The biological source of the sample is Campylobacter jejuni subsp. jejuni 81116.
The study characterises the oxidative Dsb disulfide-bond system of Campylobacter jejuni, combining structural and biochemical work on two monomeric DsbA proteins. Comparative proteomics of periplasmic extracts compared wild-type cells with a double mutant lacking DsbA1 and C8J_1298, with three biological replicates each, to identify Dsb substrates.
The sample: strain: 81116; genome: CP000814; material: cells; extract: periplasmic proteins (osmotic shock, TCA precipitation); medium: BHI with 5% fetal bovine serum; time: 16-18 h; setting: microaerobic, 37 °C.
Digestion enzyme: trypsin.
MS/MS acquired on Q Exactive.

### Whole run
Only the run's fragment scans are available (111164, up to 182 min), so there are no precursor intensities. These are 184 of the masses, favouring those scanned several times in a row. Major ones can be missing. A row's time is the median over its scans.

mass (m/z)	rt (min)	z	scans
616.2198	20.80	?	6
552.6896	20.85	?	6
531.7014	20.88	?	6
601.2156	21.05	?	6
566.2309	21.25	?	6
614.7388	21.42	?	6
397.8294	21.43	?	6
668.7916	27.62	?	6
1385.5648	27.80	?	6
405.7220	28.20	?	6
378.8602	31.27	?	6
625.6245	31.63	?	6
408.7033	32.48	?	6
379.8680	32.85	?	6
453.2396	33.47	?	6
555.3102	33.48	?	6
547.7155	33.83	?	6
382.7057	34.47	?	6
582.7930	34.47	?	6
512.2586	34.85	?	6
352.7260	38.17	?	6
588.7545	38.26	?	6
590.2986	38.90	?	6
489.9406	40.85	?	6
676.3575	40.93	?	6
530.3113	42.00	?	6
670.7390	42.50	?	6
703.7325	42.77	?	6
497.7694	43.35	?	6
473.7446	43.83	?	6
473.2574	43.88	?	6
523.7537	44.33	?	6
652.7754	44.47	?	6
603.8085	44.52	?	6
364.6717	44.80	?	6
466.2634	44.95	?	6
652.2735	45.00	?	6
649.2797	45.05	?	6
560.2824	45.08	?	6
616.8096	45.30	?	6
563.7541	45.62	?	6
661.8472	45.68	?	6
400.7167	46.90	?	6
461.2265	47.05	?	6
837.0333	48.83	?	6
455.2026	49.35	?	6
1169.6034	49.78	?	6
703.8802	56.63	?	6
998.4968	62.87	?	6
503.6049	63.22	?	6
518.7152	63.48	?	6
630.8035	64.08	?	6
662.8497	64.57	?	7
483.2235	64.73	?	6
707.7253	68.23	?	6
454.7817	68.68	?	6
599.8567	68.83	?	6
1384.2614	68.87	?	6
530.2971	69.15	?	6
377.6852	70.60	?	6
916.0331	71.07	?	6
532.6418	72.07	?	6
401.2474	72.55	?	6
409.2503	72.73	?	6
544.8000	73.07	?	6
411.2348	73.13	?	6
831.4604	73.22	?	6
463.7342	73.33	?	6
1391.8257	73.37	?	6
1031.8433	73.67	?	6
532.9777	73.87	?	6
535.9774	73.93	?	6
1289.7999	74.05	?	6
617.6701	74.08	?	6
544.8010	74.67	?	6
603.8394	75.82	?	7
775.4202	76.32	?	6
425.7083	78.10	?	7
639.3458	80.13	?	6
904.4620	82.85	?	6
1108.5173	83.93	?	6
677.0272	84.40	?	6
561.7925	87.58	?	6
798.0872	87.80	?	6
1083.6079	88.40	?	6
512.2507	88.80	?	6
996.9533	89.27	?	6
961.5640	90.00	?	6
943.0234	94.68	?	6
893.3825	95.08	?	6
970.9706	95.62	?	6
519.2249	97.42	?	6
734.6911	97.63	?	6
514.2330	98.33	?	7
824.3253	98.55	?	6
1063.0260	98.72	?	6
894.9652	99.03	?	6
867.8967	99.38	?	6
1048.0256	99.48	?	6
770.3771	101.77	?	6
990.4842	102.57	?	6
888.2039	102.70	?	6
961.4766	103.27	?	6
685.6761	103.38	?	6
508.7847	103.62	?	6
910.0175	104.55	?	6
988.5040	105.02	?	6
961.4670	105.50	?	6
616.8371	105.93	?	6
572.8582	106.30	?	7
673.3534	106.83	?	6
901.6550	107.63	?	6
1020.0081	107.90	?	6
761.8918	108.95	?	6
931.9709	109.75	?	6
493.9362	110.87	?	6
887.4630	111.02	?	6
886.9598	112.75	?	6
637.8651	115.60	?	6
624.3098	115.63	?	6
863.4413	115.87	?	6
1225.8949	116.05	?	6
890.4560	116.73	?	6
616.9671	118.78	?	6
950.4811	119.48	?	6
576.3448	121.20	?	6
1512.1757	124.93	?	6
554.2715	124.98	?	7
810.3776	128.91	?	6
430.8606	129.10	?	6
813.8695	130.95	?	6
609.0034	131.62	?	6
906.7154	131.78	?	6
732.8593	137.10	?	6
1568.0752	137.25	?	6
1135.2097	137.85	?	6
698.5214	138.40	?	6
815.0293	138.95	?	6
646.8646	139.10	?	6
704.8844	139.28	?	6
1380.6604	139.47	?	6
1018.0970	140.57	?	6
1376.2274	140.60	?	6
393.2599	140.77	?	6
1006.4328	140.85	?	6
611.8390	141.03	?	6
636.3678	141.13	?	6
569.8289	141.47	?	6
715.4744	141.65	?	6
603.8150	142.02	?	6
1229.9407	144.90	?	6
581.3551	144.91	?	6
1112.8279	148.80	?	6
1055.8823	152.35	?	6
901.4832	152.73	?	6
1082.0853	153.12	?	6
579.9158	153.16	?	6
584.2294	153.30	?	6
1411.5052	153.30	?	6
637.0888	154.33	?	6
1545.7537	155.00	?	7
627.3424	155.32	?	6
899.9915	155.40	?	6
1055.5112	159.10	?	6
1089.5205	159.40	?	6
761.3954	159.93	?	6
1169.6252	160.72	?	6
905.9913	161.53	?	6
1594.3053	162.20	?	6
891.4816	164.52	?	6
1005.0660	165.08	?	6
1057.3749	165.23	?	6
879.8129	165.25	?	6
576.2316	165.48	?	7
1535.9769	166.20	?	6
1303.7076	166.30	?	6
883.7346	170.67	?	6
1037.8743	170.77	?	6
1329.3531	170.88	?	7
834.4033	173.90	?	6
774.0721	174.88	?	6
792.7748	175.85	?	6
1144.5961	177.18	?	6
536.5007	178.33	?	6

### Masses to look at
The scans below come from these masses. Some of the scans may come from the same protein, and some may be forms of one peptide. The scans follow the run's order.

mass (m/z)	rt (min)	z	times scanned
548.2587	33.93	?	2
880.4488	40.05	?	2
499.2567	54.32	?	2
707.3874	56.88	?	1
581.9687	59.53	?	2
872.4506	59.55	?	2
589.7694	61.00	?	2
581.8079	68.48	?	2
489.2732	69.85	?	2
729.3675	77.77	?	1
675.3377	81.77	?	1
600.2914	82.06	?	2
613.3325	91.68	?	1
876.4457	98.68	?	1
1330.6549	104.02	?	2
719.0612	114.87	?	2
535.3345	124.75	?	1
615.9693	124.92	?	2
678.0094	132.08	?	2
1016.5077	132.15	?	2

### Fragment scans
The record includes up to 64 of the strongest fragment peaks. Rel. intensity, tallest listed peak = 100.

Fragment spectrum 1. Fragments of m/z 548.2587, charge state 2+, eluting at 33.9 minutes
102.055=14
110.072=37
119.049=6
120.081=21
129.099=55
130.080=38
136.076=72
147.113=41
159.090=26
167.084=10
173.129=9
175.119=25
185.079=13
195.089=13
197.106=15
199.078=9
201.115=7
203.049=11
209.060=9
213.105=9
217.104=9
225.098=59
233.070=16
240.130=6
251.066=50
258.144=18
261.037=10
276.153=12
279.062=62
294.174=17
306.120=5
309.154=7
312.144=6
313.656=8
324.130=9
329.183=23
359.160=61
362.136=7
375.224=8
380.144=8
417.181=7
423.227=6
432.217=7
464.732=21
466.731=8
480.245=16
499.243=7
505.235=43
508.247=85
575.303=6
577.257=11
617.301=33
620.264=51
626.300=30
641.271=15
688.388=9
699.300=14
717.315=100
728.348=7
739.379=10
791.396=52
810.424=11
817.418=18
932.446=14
Sequence: YDTVHGEFK (high)
Source protein: Glyceraldehyde-3-phosphate dehydrogenase (gap, A0A5Y9E115)
Peak assignments:
102.055	immonium E
110.072	immonium H
120.081	immonium F
136.076	immonium Y
147.113	y1
306.120	HGE-18 internal
309.154	y5(2+)
324.130	HGE internal
362.136	b3-18
380.144	b3
423.227	y3
466.731	y8(2+)
480.245	y4
617.301	y5
817.418	y7
932.446	y8

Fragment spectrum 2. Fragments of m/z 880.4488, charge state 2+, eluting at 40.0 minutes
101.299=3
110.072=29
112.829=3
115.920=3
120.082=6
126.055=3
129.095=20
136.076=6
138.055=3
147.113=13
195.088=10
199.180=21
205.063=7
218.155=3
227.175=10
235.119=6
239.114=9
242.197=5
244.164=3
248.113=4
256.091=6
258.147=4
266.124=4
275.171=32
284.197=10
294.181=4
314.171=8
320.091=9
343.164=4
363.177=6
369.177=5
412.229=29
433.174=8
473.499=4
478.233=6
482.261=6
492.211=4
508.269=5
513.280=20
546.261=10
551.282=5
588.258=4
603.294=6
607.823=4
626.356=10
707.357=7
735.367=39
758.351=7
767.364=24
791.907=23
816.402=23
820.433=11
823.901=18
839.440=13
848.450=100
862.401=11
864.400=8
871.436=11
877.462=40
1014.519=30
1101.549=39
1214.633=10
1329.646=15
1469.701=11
Sequence: ILGM[Oxidation]DLSHGGHLTHGAK (high)
Source protein: Serine hydroxymethyltransferase (glyA, A8FKI9)
Peak assignments:
110.072	immonium H
147.113	y1
195.088	HG internal
199.180	a2
205.063	GM[Oxidation] internal
227.175	b2
239.114	TH internal
258.147	y3-17
266.124	HGA internal
275.171	y3
284.197	b3
320.091	GM[Oxidation]D internal
412.229	y4
433.174	LGM[Oxidation]D internal
482.261	b5-64
513.280	y5
546.261	b5
551.282	y11(2+)
607.823	y12(2+)
626.356	y6
735.367	y15-64(2+)
758.351	y15-18(2+)
767.364	y15(2+)
791.907	y16-64(2+)
820.433	y8
823.901	y16(2+)
848.450	precursor-64(2+)
871.436	precursor-18(2+)
877.462	y9
1014.519	y10
1101.549	y11
1214.633	y12
1329.646	y13

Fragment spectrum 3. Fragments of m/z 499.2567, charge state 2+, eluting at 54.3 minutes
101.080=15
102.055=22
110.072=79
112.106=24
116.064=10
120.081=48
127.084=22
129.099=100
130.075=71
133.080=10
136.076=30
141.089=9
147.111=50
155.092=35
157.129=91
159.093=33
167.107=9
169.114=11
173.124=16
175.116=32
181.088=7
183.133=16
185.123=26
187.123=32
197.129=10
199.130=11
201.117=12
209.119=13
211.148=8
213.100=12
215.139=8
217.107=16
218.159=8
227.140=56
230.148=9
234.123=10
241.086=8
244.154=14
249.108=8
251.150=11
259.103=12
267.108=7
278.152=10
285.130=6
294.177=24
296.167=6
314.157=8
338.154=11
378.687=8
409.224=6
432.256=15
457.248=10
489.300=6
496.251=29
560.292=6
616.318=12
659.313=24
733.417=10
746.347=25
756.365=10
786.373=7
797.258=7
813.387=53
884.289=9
Sequence: AIGPYSAYR (fairly high)
Source protein: RidA family protein (E7S49_08115, A0A5Y9E1J9)
Peak assignments:
136.076	immonium Y
175.116	y1
378.687	y6(2+)
496.251	y4
659.313	y5
756.365	y6
813.387	y7

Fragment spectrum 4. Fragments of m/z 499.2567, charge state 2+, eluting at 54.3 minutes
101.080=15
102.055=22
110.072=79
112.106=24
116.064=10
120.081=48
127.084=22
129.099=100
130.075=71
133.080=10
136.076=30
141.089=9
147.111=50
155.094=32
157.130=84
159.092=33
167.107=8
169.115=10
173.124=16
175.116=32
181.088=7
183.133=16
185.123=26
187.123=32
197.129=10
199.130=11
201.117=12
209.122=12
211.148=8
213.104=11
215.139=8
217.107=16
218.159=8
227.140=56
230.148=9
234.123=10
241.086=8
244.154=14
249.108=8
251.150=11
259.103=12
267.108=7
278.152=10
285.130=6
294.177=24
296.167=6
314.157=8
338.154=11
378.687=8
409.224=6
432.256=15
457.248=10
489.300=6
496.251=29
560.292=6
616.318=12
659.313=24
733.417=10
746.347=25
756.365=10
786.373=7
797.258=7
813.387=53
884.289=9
The same precursor as scan 3 and at about the same time. Shared peaks include scan 3's y1, y4, y5, y6, y6(2+) and y7.
Sequence: AIGPYSAYR (fairly high)
Source protein: RidA family protein (E7S49_08115, A0A5Y9E1J9)
Peak assignments:
136.076	immonium Y
175.116	y1
378.687	y6(2+)
496.251	y4
659.313	y5
756.365	y6
813.387	y7

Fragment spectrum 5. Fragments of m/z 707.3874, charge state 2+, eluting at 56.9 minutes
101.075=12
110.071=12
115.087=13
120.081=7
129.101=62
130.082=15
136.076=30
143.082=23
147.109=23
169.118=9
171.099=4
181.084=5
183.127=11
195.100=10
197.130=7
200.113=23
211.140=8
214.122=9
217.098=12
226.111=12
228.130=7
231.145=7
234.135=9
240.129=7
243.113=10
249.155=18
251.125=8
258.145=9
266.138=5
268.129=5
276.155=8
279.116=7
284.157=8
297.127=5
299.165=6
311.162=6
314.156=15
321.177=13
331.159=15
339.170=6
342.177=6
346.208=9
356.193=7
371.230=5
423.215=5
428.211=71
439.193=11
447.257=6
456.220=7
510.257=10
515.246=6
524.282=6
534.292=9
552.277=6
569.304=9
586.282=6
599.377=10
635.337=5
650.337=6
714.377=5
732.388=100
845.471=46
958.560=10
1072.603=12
Sequence: AAAQNIIPTSTGAAK (high)
Source protein: Glyceraldehyde-3-phosphate dehydrogenase (gap, A0A5Y9E115)
Peak assignments:
115.087	a2
143.082	b2
214.122	b3
342.177	b4
346.208	y4
356.193	QNI internal
439.193	b5-17
447.257	y5
456.220	b5
515.246	PTSTGA internal
534.292	y6
552.277	b6-17
569.304	b6
635.337	y7
714.377	y8-18
732.388	y8
845.471	y9
958.560	y10
1072.603	y11

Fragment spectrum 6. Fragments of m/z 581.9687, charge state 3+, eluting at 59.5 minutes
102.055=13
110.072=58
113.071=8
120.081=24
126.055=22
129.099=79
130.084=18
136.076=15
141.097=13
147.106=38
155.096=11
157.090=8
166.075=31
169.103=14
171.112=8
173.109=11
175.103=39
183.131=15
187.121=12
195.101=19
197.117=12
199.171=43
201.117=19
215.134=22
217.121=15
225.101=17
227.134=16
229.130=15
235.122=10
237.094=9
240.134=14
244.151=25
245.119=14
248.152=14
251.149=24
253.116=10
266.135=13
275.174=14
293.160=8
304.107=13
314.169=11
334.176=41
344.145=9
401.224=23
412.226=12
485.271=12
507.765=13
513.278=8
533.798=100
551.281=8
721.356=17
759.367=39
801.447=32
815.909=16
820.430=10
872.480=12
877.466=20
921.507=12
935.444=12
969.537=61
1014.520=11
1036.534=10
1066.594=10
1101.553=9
Against scan 2, the neutral mass is about 16.00 Da lighter. The peaks in common include that scan's y3, y4, y5, y9, y10, y11 and y11(2+). Moved by the same mass, divided by the ion's charge: that scan's y15(2+) to 759.367, y16(2+) to 815.909.
Sequence: ILGMDLSHGGHLTHGAK (high)
Source protein: Serine hydroxymethyltransferase (glyA, A8FKI9)
Peak assignments:
110.072	immonium H
130.084	y1-17
275.174	y3
412.226	y4
507.765	y10(2+)
513.278	y5
551.281	y11(2+)
759.367	y15(2+)
815.909	y16(2+)
877.466	y9
1014.520	y10
1101.553	y11

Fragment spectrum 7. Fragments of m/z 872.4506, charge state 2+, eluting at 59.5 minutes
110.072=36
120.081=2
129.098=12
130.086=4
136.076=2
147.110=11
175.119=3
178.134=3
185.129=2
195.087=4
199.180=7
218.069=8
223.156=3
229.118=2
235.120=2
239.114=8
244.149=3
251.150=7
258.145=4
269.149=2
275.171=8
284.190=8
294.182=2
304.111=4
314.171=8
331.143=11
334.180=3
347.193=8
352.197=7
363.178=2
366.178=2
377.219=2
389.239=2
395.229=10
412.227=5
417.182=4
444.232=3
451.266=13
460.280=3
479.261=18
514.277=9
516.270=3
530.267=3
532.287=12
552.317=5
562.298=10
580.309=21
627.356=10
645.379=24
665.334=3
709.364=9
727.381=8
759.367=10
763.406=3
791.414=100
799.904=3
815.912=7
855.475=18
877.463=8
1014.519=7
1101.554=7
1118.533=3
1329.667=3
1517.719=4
Same neutral mass as scan 6, at another charge and at about the same time. Shared peaks include scan 6's y3, y4, y9, y10, y11, y15(2+) and y16(2+).
Sequence: ILGMDLSHGGHLTHGAK (high)
Source protein: Serine hydroxymethyltransferase (glyA, A8FKI9)
Peak assignments:
110.072	immonium H
130.086	y1-17
147.110	y1
199.180	a2
258.145	y3-17
275.171	y3
352.197	HLT internal
412.227	y4
417.182	LGMD internal
530.267	b5
665.334	y13(2+)
759.367	y15(2+)
763.406	y7
815.912	y16(2+)
877.463	y9
1014.519	y10
1101.554	y11
1118.533	b11
1329.667	y13
1517.719	y15

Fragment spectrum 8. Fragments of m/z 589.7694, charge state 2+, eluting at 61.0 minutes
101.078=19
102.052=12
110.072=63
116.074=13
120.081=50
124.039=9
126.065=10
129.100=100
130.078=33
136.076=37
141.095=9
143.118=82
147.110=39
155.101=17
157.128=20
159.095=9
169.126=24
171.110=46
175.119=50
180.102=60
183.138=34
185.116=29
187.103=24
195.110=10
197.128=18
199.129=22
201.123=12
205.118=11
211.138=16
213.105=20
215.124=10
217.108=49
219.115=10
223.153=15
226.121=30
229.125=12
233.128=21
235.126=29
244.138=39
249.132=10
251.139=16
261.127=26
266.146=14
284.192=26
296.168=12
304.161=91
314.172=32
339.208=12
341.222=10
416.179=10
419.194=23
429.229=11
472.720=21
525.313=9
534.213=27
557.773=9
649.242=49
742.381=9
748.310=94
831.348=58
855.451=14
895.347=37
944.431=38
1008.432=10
Sequence: GILM[Oxidation]VDDDER (high)
Source protein: Glyceraldehyde-3-phosphate dehydrogenase (gap, A0A5Y9E115)
Peak assignments:
143.118	a2
171.110	b2
175.119	y1
304.161	y2
419.194	y3
534.213	y4
557.773	precursor-64(2+)
649.242	y5
748.310	y6
831.348	y7-64
895.347	y7
944.431	y8-64
1008.432	y8

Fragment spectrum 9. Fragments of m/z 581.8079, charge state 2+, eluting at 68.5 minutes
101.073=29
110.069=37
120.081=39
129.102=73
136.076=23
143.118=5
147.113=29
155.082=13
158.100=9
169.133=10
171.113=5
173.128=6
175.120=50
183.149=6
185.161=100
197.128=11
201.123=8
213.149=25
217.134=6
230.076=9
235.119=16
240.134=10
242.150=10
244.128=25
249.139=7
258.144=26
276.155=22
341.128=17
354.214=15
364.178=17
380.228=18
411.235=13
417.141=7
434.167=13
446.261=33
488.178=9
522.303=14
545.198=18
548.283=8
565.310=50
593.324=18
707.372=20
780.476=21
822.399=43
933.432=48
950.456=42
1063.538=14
Sequence: VLQDNFGIEK (high)
Source protein: Glyceraldehyde-3-phosphate dehydrogenase (gap, A0A5Y9E115)
Peak assignments:
120.081	immonium F
129.102	y1-18
147.113	y1
258.144	y2-18
276.155	y2
434.167	DNFG internal
446.261	y4
593.324	y5
707.372	y6
822.399	y7
933.432	y8-17
950.456	y8
1063.538	y9

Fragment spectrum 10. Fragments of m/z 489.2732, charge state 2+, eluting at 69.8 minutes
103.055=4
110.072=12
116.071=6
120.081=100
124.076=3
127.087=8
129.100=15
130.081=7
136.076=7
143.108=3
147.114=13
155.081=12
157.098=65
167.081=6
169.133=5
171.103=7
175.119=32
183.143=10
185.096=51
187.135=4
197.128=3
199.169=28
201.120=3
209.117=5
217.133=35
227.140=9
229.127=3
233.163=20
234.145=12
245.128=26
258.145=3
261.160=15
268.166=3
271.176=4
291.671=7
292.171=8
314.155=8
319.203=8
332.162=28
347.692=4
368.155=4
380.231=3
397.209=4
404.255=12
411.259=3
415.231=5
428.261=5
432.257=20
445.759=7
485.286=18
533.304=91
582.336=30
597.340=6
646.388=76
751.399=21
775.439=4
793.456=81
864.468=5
Sequence: SPFITSGLR (fairly high)
Source protein: Serine hydroxymethyltransferase (glyA, A8FKI9)
Peak assignments:
120.081	immonium F
157.098	a2
167.081	b2-18
175.119	y1
217.133	PF-28 internal
233.163	FI-28 internal
245.128	PF internal
258.145	SGL internal
261.160	FI internal
271.176	y2-17
332.162	b3
415.231	y4-17
432.257	y4
445.759	y8(2+)
533.304	y5
646.388	y6
775.439	y7-18
793.456	y7

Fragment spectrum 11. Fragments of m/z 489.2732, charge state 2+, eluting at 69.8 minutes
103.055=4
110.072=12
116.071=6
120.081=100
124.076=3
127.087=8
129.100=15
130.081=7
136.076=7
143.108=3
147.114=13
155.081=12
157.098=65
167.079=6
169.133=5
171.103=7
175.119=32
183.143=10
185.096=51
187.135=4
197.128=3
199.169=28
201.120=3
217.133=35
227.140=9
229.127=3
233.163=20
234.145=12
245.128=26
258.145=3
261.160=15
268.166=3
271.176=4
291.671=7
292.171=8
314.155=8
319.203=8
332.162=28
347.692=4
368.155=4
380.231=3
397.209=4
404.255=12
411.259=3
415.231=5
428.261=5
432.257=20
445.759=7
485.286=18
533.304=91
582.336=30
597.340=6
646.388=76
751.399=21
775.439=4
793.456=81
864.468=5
The same precursor as scan 10 and at about the same time. The peaks in common include scan 10's b3, y1, y4, y5, y6, y7 and y8(2+).
Sequence: SPFITSGLR (fairly high)
Source protein: Serine hydroxymethyltransferase (glyA, A8FKI9)
Peak assignments:
120.081	immonium F
157.098	a2
167.079	b2-18
175.119	y1
217.133	PF-28 internal
233.163	FI-28 internal
245.128	PF internal
258.145	SGL internal
261.160	FI internal
271.176	y2-17
332.162	b3
415.231	y4-17
432.257	y4
445.759	y8(2+)
533.304	y5
646.388	y6
775.439	y7-18
793.456	y7

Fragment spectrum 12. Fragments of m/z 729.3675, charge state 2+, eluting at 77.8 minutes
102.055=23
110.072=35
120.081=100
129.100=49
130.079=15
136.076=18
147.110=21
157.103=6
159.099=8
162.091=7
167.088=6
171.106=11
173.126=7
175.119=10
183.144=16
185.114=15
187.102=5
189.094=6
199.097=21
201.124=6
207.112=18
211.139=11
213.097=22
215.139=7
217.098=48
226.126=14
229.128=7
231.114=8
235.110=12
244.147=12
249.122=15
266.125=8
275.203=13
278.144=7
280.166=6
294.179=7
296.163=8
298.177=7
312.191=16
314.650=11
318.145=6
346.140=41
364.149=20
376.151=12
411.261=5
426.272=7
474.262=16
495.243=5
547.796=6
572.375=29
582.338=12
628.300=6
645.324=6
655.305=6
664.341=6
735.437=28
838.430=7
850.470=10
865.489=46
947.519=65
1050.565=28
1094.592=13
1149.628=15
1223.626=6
Sequence: no confident match

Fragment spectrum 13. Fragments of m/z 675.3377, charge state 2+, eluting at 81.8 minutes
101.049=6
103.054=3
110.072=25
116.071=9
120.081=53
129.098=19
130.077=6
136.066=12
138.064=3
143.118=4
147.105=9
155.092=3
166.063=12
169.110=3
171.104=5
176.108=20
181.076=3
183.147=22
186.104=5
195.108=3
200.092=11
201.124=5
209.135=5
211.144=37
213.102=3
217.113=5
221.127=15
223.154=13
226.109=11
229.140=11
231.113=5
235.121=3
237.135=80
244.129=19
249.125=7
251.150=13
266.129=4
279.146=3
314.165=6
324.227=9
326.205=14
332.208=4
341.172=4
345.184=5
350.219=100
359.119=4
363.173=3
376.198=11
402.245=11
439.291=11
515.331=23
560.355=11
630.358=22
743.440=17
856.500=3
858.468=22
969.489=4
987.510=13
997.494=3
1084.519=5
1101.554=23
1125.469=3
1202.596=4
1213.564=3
Sequence: FTNEDIDLGAVR (high)
Source protein: Uncharacterized protein (C3H42_01750, A0A1E7NSC5)
Peak assignments:
120.081	immonium F
221.127	a2
231.113	b2-18
249.125	b2
359.119	NED internal
402.245	y4
515.331	y5
630.358	y6
743.440	y7
858.468	y8
969.489	y9-18
987.510	y9
1084.519	y10-17
1101.554	y10
1202.596	y11

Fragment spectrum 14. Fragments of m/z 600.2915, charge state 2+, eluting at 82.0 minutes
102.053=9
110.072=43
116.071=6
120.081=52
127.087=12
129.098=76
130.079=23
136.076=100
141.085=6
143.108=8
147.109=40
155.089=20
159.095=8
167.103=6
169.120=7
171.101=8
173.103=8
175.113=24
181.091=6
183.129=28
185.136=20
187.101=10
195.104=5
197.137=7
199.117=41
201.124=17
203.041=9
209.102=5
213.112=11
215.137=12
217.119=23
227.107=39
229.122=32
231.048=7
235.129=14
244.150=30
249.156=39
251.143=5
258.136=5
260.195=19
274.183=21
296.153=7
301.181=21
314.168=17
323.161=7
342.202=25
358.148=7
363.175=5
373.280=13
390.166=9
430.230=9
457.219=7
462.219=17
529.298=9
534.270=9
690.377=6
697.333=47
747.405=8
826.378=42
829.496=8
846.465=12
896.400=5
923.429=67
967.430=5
Sequence: YLPEYMEVR (high)
Source protein: Uroporphyrinogen decarboxylase (hemE, A8FMU8)
Peak assignments:
136.076	immonium Y
249.156	a2
390.166	PEY internal
462.219	y7(2+)
534.270	y4
697.333	y5
826.378	y6
923.429	y7

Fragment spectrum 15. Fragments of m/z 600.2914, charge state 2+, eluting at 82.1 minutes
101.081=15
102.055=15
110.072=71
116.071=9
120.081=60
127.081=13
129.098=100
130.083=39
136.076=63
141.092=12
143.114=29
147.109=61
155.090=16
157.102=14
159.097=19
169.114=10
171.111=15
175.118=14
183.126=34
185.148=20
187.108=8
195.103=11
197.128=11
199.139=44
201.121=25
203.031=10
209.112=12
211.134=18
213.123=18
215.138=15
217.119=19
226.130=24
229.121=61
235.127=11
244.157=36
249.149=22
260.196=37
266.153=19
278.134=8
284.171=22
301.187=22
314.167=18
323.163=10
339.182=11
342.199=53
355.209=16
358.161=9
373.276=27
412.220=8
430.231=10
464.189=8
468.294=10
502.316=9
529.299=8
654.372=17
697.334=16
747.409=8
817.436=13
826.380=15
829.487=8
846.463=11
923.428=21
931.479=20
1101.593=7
The same precursor as scan 14 and at about the same time. Recurring here: that scan's y5, y6 and y7.
Sequence: YLPEYMEVR (fairly high)
Source protein: Uroporphyrinogen decarboxylase (hemE, A8FMU8)
Peak assignments:
102.055	immonium E
136.076	immonium Y
175.118	y1
697.334	y5
826.380	y6
923.428	y7

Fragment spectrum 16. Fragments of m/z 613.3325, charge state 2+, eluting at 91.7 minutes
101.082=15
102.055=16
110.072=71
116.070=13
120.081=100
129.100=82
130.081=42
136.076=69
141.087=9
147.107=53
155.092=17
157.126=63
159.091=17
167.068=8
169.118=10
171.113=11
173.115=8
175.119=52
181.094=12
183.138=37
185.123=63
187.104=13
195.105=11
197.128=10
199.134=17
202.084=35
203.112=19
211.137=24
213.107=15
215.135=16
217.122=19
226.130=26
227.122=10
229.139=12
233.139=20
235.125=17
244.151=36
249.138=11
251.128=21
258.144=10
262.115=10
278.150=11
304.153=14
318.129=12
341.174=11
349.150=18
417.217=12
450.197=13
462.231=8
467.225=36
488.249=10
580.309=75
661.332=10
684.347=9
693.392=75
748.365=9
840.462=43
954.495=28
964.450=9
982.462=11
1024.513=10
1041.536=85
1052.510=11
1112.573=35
Sequence: LASNFIIYER (high)
Source protein: Serine hydroxymethyltransferase (glyA, A8FKI9)
Peak assignments:
102.055	immonium E
120.081	immonium F
136.076	immonium Y
175.119	y1
349.150	SNF internal
450.197	y3-17
462.231	SNFI internal
467.225	y3
580.309	y4
693.392	y5
840.462	y6
1024.513	y8-17
1041.536	y8
1112.573	y9

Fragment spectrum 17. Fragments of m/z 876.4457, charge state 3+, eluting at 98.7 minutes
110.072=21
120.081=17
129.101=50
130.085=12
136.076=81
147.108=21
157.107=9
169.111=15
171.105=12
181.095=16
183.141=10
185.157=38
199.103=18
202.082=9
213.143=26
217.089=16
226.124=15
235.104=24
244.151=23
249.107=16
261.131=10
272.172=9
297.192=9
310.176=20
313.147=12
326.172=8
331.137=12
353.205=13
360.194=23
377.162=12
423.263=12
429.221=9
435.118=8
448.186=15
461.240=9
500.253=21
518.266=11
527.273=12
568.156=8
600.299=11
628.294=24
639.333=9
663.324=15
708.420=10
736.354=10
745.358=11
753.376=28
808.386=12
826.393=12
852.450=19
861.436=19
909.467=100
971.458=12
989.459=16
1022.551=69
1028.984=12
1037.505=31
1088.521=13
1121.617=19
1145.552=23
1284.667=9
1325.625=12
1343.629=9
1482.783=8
Sequence: VIM[Oxidation]SAPAKDDTPTYVLGVNSELYK (high)
Source protein: Glyceraldehyde-3-phosphate dehydrogenase (gap, A0A5Y9E115)
Peak assignments:
129.101	y1-18
130.085	y1-17
136.076	immonium Y
202.082	NS internal
297.192	PAK internal
310.176	y2
360.194	b3
423.263	y3
429.221	b4-18
461.240	PTYV internal
500.253	b5-18
518.266	b5
628.294	PAKDDT internal
639.333	y5
663.324	b13-18(2+)
736.354	y6-17
753.376	y6
852.450	y7
909.467	y8
1022.551	y9
1121.617	y10
1145.552	b11
1284.667	y11
1325.625	b13-18
1482.783	y13

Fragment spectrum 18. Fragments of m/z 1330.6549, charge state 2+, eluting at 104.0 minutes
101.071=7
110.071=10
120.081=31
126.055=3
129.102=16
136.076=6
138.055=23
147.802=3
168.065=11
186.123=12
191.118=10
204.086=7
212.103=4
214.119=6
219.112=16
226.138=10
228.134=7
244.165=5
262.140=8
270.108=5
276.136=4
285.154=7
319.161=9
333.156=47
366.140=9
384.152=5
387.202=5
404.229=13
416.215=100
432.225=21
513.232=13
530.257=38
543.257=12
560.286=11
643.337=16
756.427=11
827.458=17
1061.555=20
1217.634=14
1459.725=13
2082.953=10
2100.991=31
Sequence: FANVQPNSGSQANQGVYAALINPGDK (medium); FANVQPNSGSQANQGVYAALLNPGDK (very low)
These differ only by I and L, which have the same mass.
Source protein: Serine hydroxymethyltransferase (glyA, A8FKI9)
Peak assignments, assuming the first:
101.071	immonium Q
120.081	immonium F
129.102	y1-18
136.076	immonium Y
186.123	NV-28 internal
191.118	a2
212.103	PN internal
214.119	NV internal
219.112	b2
228.134	VQ internal
262.140	y2
270.108	PGD internal
285.154	ANV internal
319.161	y3
333.156	b3
384.152	NPGD internal
404.229	a4
416.215	y4
432.225	b4
513.232	y5-17
530.257	y5
543.257	b5-17
560.286	b5
643.337	y6
756.427	y7
827.458	y8
1061.555	y10
1217.634	y12

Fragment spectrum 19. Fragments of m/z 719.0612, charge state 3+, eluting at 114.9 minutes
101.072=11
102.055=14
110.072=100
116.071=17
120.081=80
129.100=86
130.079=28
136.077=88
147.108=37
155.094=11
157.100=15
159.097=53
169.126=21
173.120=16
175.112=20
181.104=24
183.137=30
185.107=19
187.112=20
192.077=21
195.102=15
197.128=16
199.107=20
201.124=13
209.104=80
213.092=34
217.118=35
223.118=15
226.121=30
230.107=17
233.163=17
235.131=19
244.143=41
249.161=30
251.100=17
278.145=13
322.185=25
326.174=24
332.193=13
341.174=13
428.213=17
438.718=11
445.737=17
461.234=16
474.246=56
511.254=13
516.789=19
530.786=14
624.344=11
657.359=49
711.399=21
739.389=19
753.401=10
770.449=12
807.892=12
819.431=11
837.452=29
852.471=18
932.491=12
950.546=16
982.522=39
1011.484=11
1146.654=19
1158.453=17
Sequence: AHIFNLGHGILPDIPVENAK (high)
Source protein: Uroporphyrinogen decarboxylase (hemE, A8FMU8)
Peak assignments:
102.055	immonium E
110.072	immonium H
120.081	immonium F
201.124	y2-17
209.104	b2
235.131	b4(2+)
322.185	b3
332.193	y3
445.737	b8(2+)
461.234	y4
474.246	b9(2+)
511.254	PVENA internal
530.786	b10(2+)
624.344	y12-18(2+)
657.359	y6
753.401	b7
770.449	y7
982.522	y9

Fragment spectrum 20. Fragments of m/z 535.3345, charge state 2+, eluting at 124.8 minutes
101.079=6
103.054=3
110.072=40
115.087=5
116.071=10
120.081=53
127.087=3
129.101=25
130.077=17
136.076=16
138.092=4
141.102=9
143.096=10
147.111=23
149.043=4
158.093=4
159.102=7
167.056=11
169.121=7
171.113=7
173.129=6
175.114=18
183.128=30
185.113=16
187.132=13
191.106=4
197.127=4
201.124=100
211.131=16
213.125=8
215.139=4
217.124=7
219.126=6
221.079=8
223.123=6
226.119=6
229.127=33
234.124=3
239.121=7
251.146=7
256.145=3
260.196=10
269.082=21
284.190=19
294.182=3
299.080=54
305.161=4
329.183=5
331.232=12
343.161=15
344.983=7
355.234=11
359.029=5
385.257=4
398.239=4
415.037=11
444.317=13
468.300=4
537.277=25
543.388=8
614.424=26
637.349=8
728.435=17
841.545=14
Sequence: DLNIAVLALK (high)
Source protein: Probable histidine-binding protein (hisJ, Q46125)
Peak assignments:
129.101	y1-18
147.111	y1
201.124	a2
260.196	y2
331.232	y3
343.161	b3
355.234	AVLA internal
398.239	NIAV internal
444.317	y4
543.388	y5
614.424	y6
841.545	y8

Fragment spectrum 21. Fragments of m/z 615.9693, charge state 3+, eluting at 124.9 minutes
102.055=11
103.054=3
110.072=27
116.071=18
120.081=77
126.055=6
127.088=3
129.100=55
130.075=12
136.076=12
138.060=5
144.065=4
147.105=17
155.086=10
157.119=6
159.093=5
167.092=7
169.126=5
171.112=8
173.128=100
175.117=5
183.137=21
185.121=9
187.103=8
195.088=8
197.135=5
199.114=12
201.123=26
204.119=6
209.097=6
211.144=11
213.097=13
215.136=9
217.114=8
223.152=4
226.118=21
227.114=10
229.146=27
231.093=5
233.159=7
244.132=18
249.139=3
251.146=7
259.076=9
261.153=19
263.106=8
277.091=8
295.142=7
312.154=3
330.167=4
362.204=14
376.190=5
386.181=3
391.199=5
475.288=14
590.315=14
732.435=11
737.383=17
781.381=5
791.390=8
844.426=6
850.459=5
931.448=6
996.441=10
Sequence: SLEM[Oxidation]FDKEIFDLTNK (high)
Source protein: Serine hydroxymethyltransferase (glyA, A8FKI9)
Peak assignments:
102.055	immonium E
120.081	immonium F
173.128	a2
201.123	b2
244.132	y2-17
261.153	y2
312.154	b3-18
330.167	b3
362.204	y3
376.190	IFD internal
391.199	FDK internal
475.288	y4
590.315	y5
737.383	y6
850.459	y7
996.441	b8

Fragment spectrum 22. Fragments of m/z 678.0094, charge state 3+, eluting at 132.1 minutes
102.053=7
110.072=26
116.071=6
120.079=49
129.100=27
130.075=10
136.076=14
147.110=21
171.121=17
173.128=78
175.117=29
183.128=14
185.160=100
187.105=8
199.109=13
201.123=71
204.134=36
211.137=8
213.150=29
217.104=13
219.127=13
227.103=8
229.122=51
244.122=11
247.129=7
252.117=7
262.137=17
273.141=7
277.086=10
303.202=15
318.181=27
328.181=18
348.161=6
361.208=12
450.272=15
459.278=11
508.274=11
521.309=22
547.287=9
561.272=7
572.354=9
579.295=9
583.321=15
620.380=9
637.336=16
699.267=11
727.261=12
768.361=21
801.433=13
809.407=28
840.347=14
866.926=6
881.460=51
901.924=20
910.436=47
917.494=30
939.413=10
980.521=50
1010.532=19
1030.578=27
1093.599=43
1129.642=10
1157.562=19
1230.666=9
Sequence: LVSDGTDNHLVLMSFLDR (high)
Source protein: Serine hydroxymethyltransferase (glyA, A8FKI9)
Peak assignments:
110.072	immonium H
120.079	immonium F
175.117	y1
637.336	y5
768.361	y6
809.407	y14(2+)
866.926	y15(2+)
881.460	y7
901.924	y16-17(2+)
910.436	y16(2+)
939.413	b9
980.521	y8
1093.599	y9
1230.666	y10

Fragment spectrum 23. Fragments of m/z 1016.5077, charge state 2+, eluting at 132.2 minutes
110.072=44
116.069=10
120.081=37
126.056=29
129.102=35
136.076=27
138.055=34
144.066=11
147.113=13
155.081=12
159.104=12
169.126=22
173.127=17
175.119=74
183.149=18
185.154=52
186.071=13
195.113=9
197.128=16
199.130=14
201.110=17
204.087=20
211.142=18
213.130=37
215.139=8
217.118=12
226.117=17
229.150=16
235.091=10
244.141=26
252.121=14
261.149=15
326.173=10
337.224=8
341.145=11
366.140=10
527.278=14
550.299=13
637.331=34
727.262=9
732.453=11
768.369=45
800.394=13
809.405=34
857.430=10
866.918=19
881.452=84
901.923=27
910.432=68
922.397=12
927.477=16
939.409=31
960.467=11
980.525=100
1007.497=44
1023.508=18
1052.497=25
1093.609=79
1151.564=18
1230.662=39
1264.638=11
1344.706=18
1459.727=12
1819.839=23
Same neutral mass as scan 22, at another charge and at about the same time. Shared peaks include scan 22's y6, y7, y8, y9, y10, y14(2+), y15(2+) and y16(2+).
Sequence: LVSDGTDNHLVLMSFLDR (high)
Source protein: Serine hydroxymethyltransferase (glyA, A8FKI9)
Peak assignments:
110.072	immonium H
120.081	immonium F
175.119	y1
550.299	y4
637.331	y5
768.369	y6
800.394	y14-18(2+)
809.405	y14(2+)
866.918	y15(2+)
881.452	y7
901.923	y16-17(2+)
910.432	y16(2+)
922.397	b9-17
939.409	b9
980.525	y8
1007.497	precursor-18(2+)
1052.497	b10
1093.609	y9
1151.564	b11
1230.662	y10
1264.638	b12
1344.706	y11
1459.727	y12

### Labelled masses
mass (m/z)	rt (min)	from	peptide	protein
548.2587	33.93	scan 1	YDTVHGEFK	gap
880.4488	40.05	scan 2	ILGM[Oxidation]DLSHGGHLTHGAK	glyA
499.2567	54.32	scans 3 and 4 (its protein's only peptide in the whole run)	AIGPYSAYR	RidA family protein (A0A5Y9E1J9) (rests on one peptide)
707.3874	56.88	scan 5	AAAQNIIPTSTGAAK	gap
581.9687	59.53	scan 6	ILGMDLSHGGHLTHGAK	glyA
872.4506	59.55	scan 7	ILGMDLSHGGHLTHGAK	glyA
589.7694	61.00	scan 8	GILM[Oxidation]VDDDER	gap
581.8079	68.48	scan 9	VLQDNFGIEK	gap
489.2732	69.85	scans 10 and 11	SPFITSGLR	glyA
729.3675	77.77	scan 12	unassigned	-
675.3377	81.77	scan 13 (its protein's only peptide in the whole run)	FTNEDIDLGAVR	Uncharacterized protein (A0A1E7NSC5) (rests on one peptide)
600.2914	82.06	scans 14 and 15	YLPEYMEVR	hemE
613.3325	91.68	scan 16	LASNFIIYER	glyA
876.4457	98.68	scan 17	VIM[Oxidation]SAPAKDDTPTYVLGVNSELYK	gap
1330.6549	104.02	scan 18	FANVQPNSGSQANQGVYAALINPGDK (I or L uncertain)	glyA
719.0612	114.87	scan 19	AHIFNLGHGILPDIPVENAK	hemE
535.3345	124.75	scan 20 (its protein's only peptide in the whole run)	DLNIAVLALK	hisJ (rests on one peptide)
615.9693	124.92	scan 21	SLEM[Oxidation]FDKEIFDLTNK	glyA
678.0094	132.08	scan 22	LVSDGTDNHLVLMSFLDR	glyA
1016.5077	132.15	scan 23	LVSDGTDNHLVLMSFLDR	glyA

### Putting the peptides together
- Scans 1, 5, 8, 9 and 17: 5 peptides of Glyceraldehyde-3-phosphate dehydrogenase (gap, A0A5Y9E115). These scans cover residues 47-55, 117-140, 161-170, 198-212 and 269-278 of its 332 residues.
- Scans 2, 6, 7, 10, 11, 16, 18, 21, 22 and 23: 6 peptides of Serine hydroxymethyltransferase (glyA, A8FKI9). These scans cover residues 2-16, 85-127, 302-319, 348-356 and 402-411 of its 414 residues.
- Scans 14, 15 and 19: 2 peptides of Uroporphyrinogen decarboxylase (hemE, A8FMU8). These scans cover residues 26-34 and 309-328 of its 340 residues.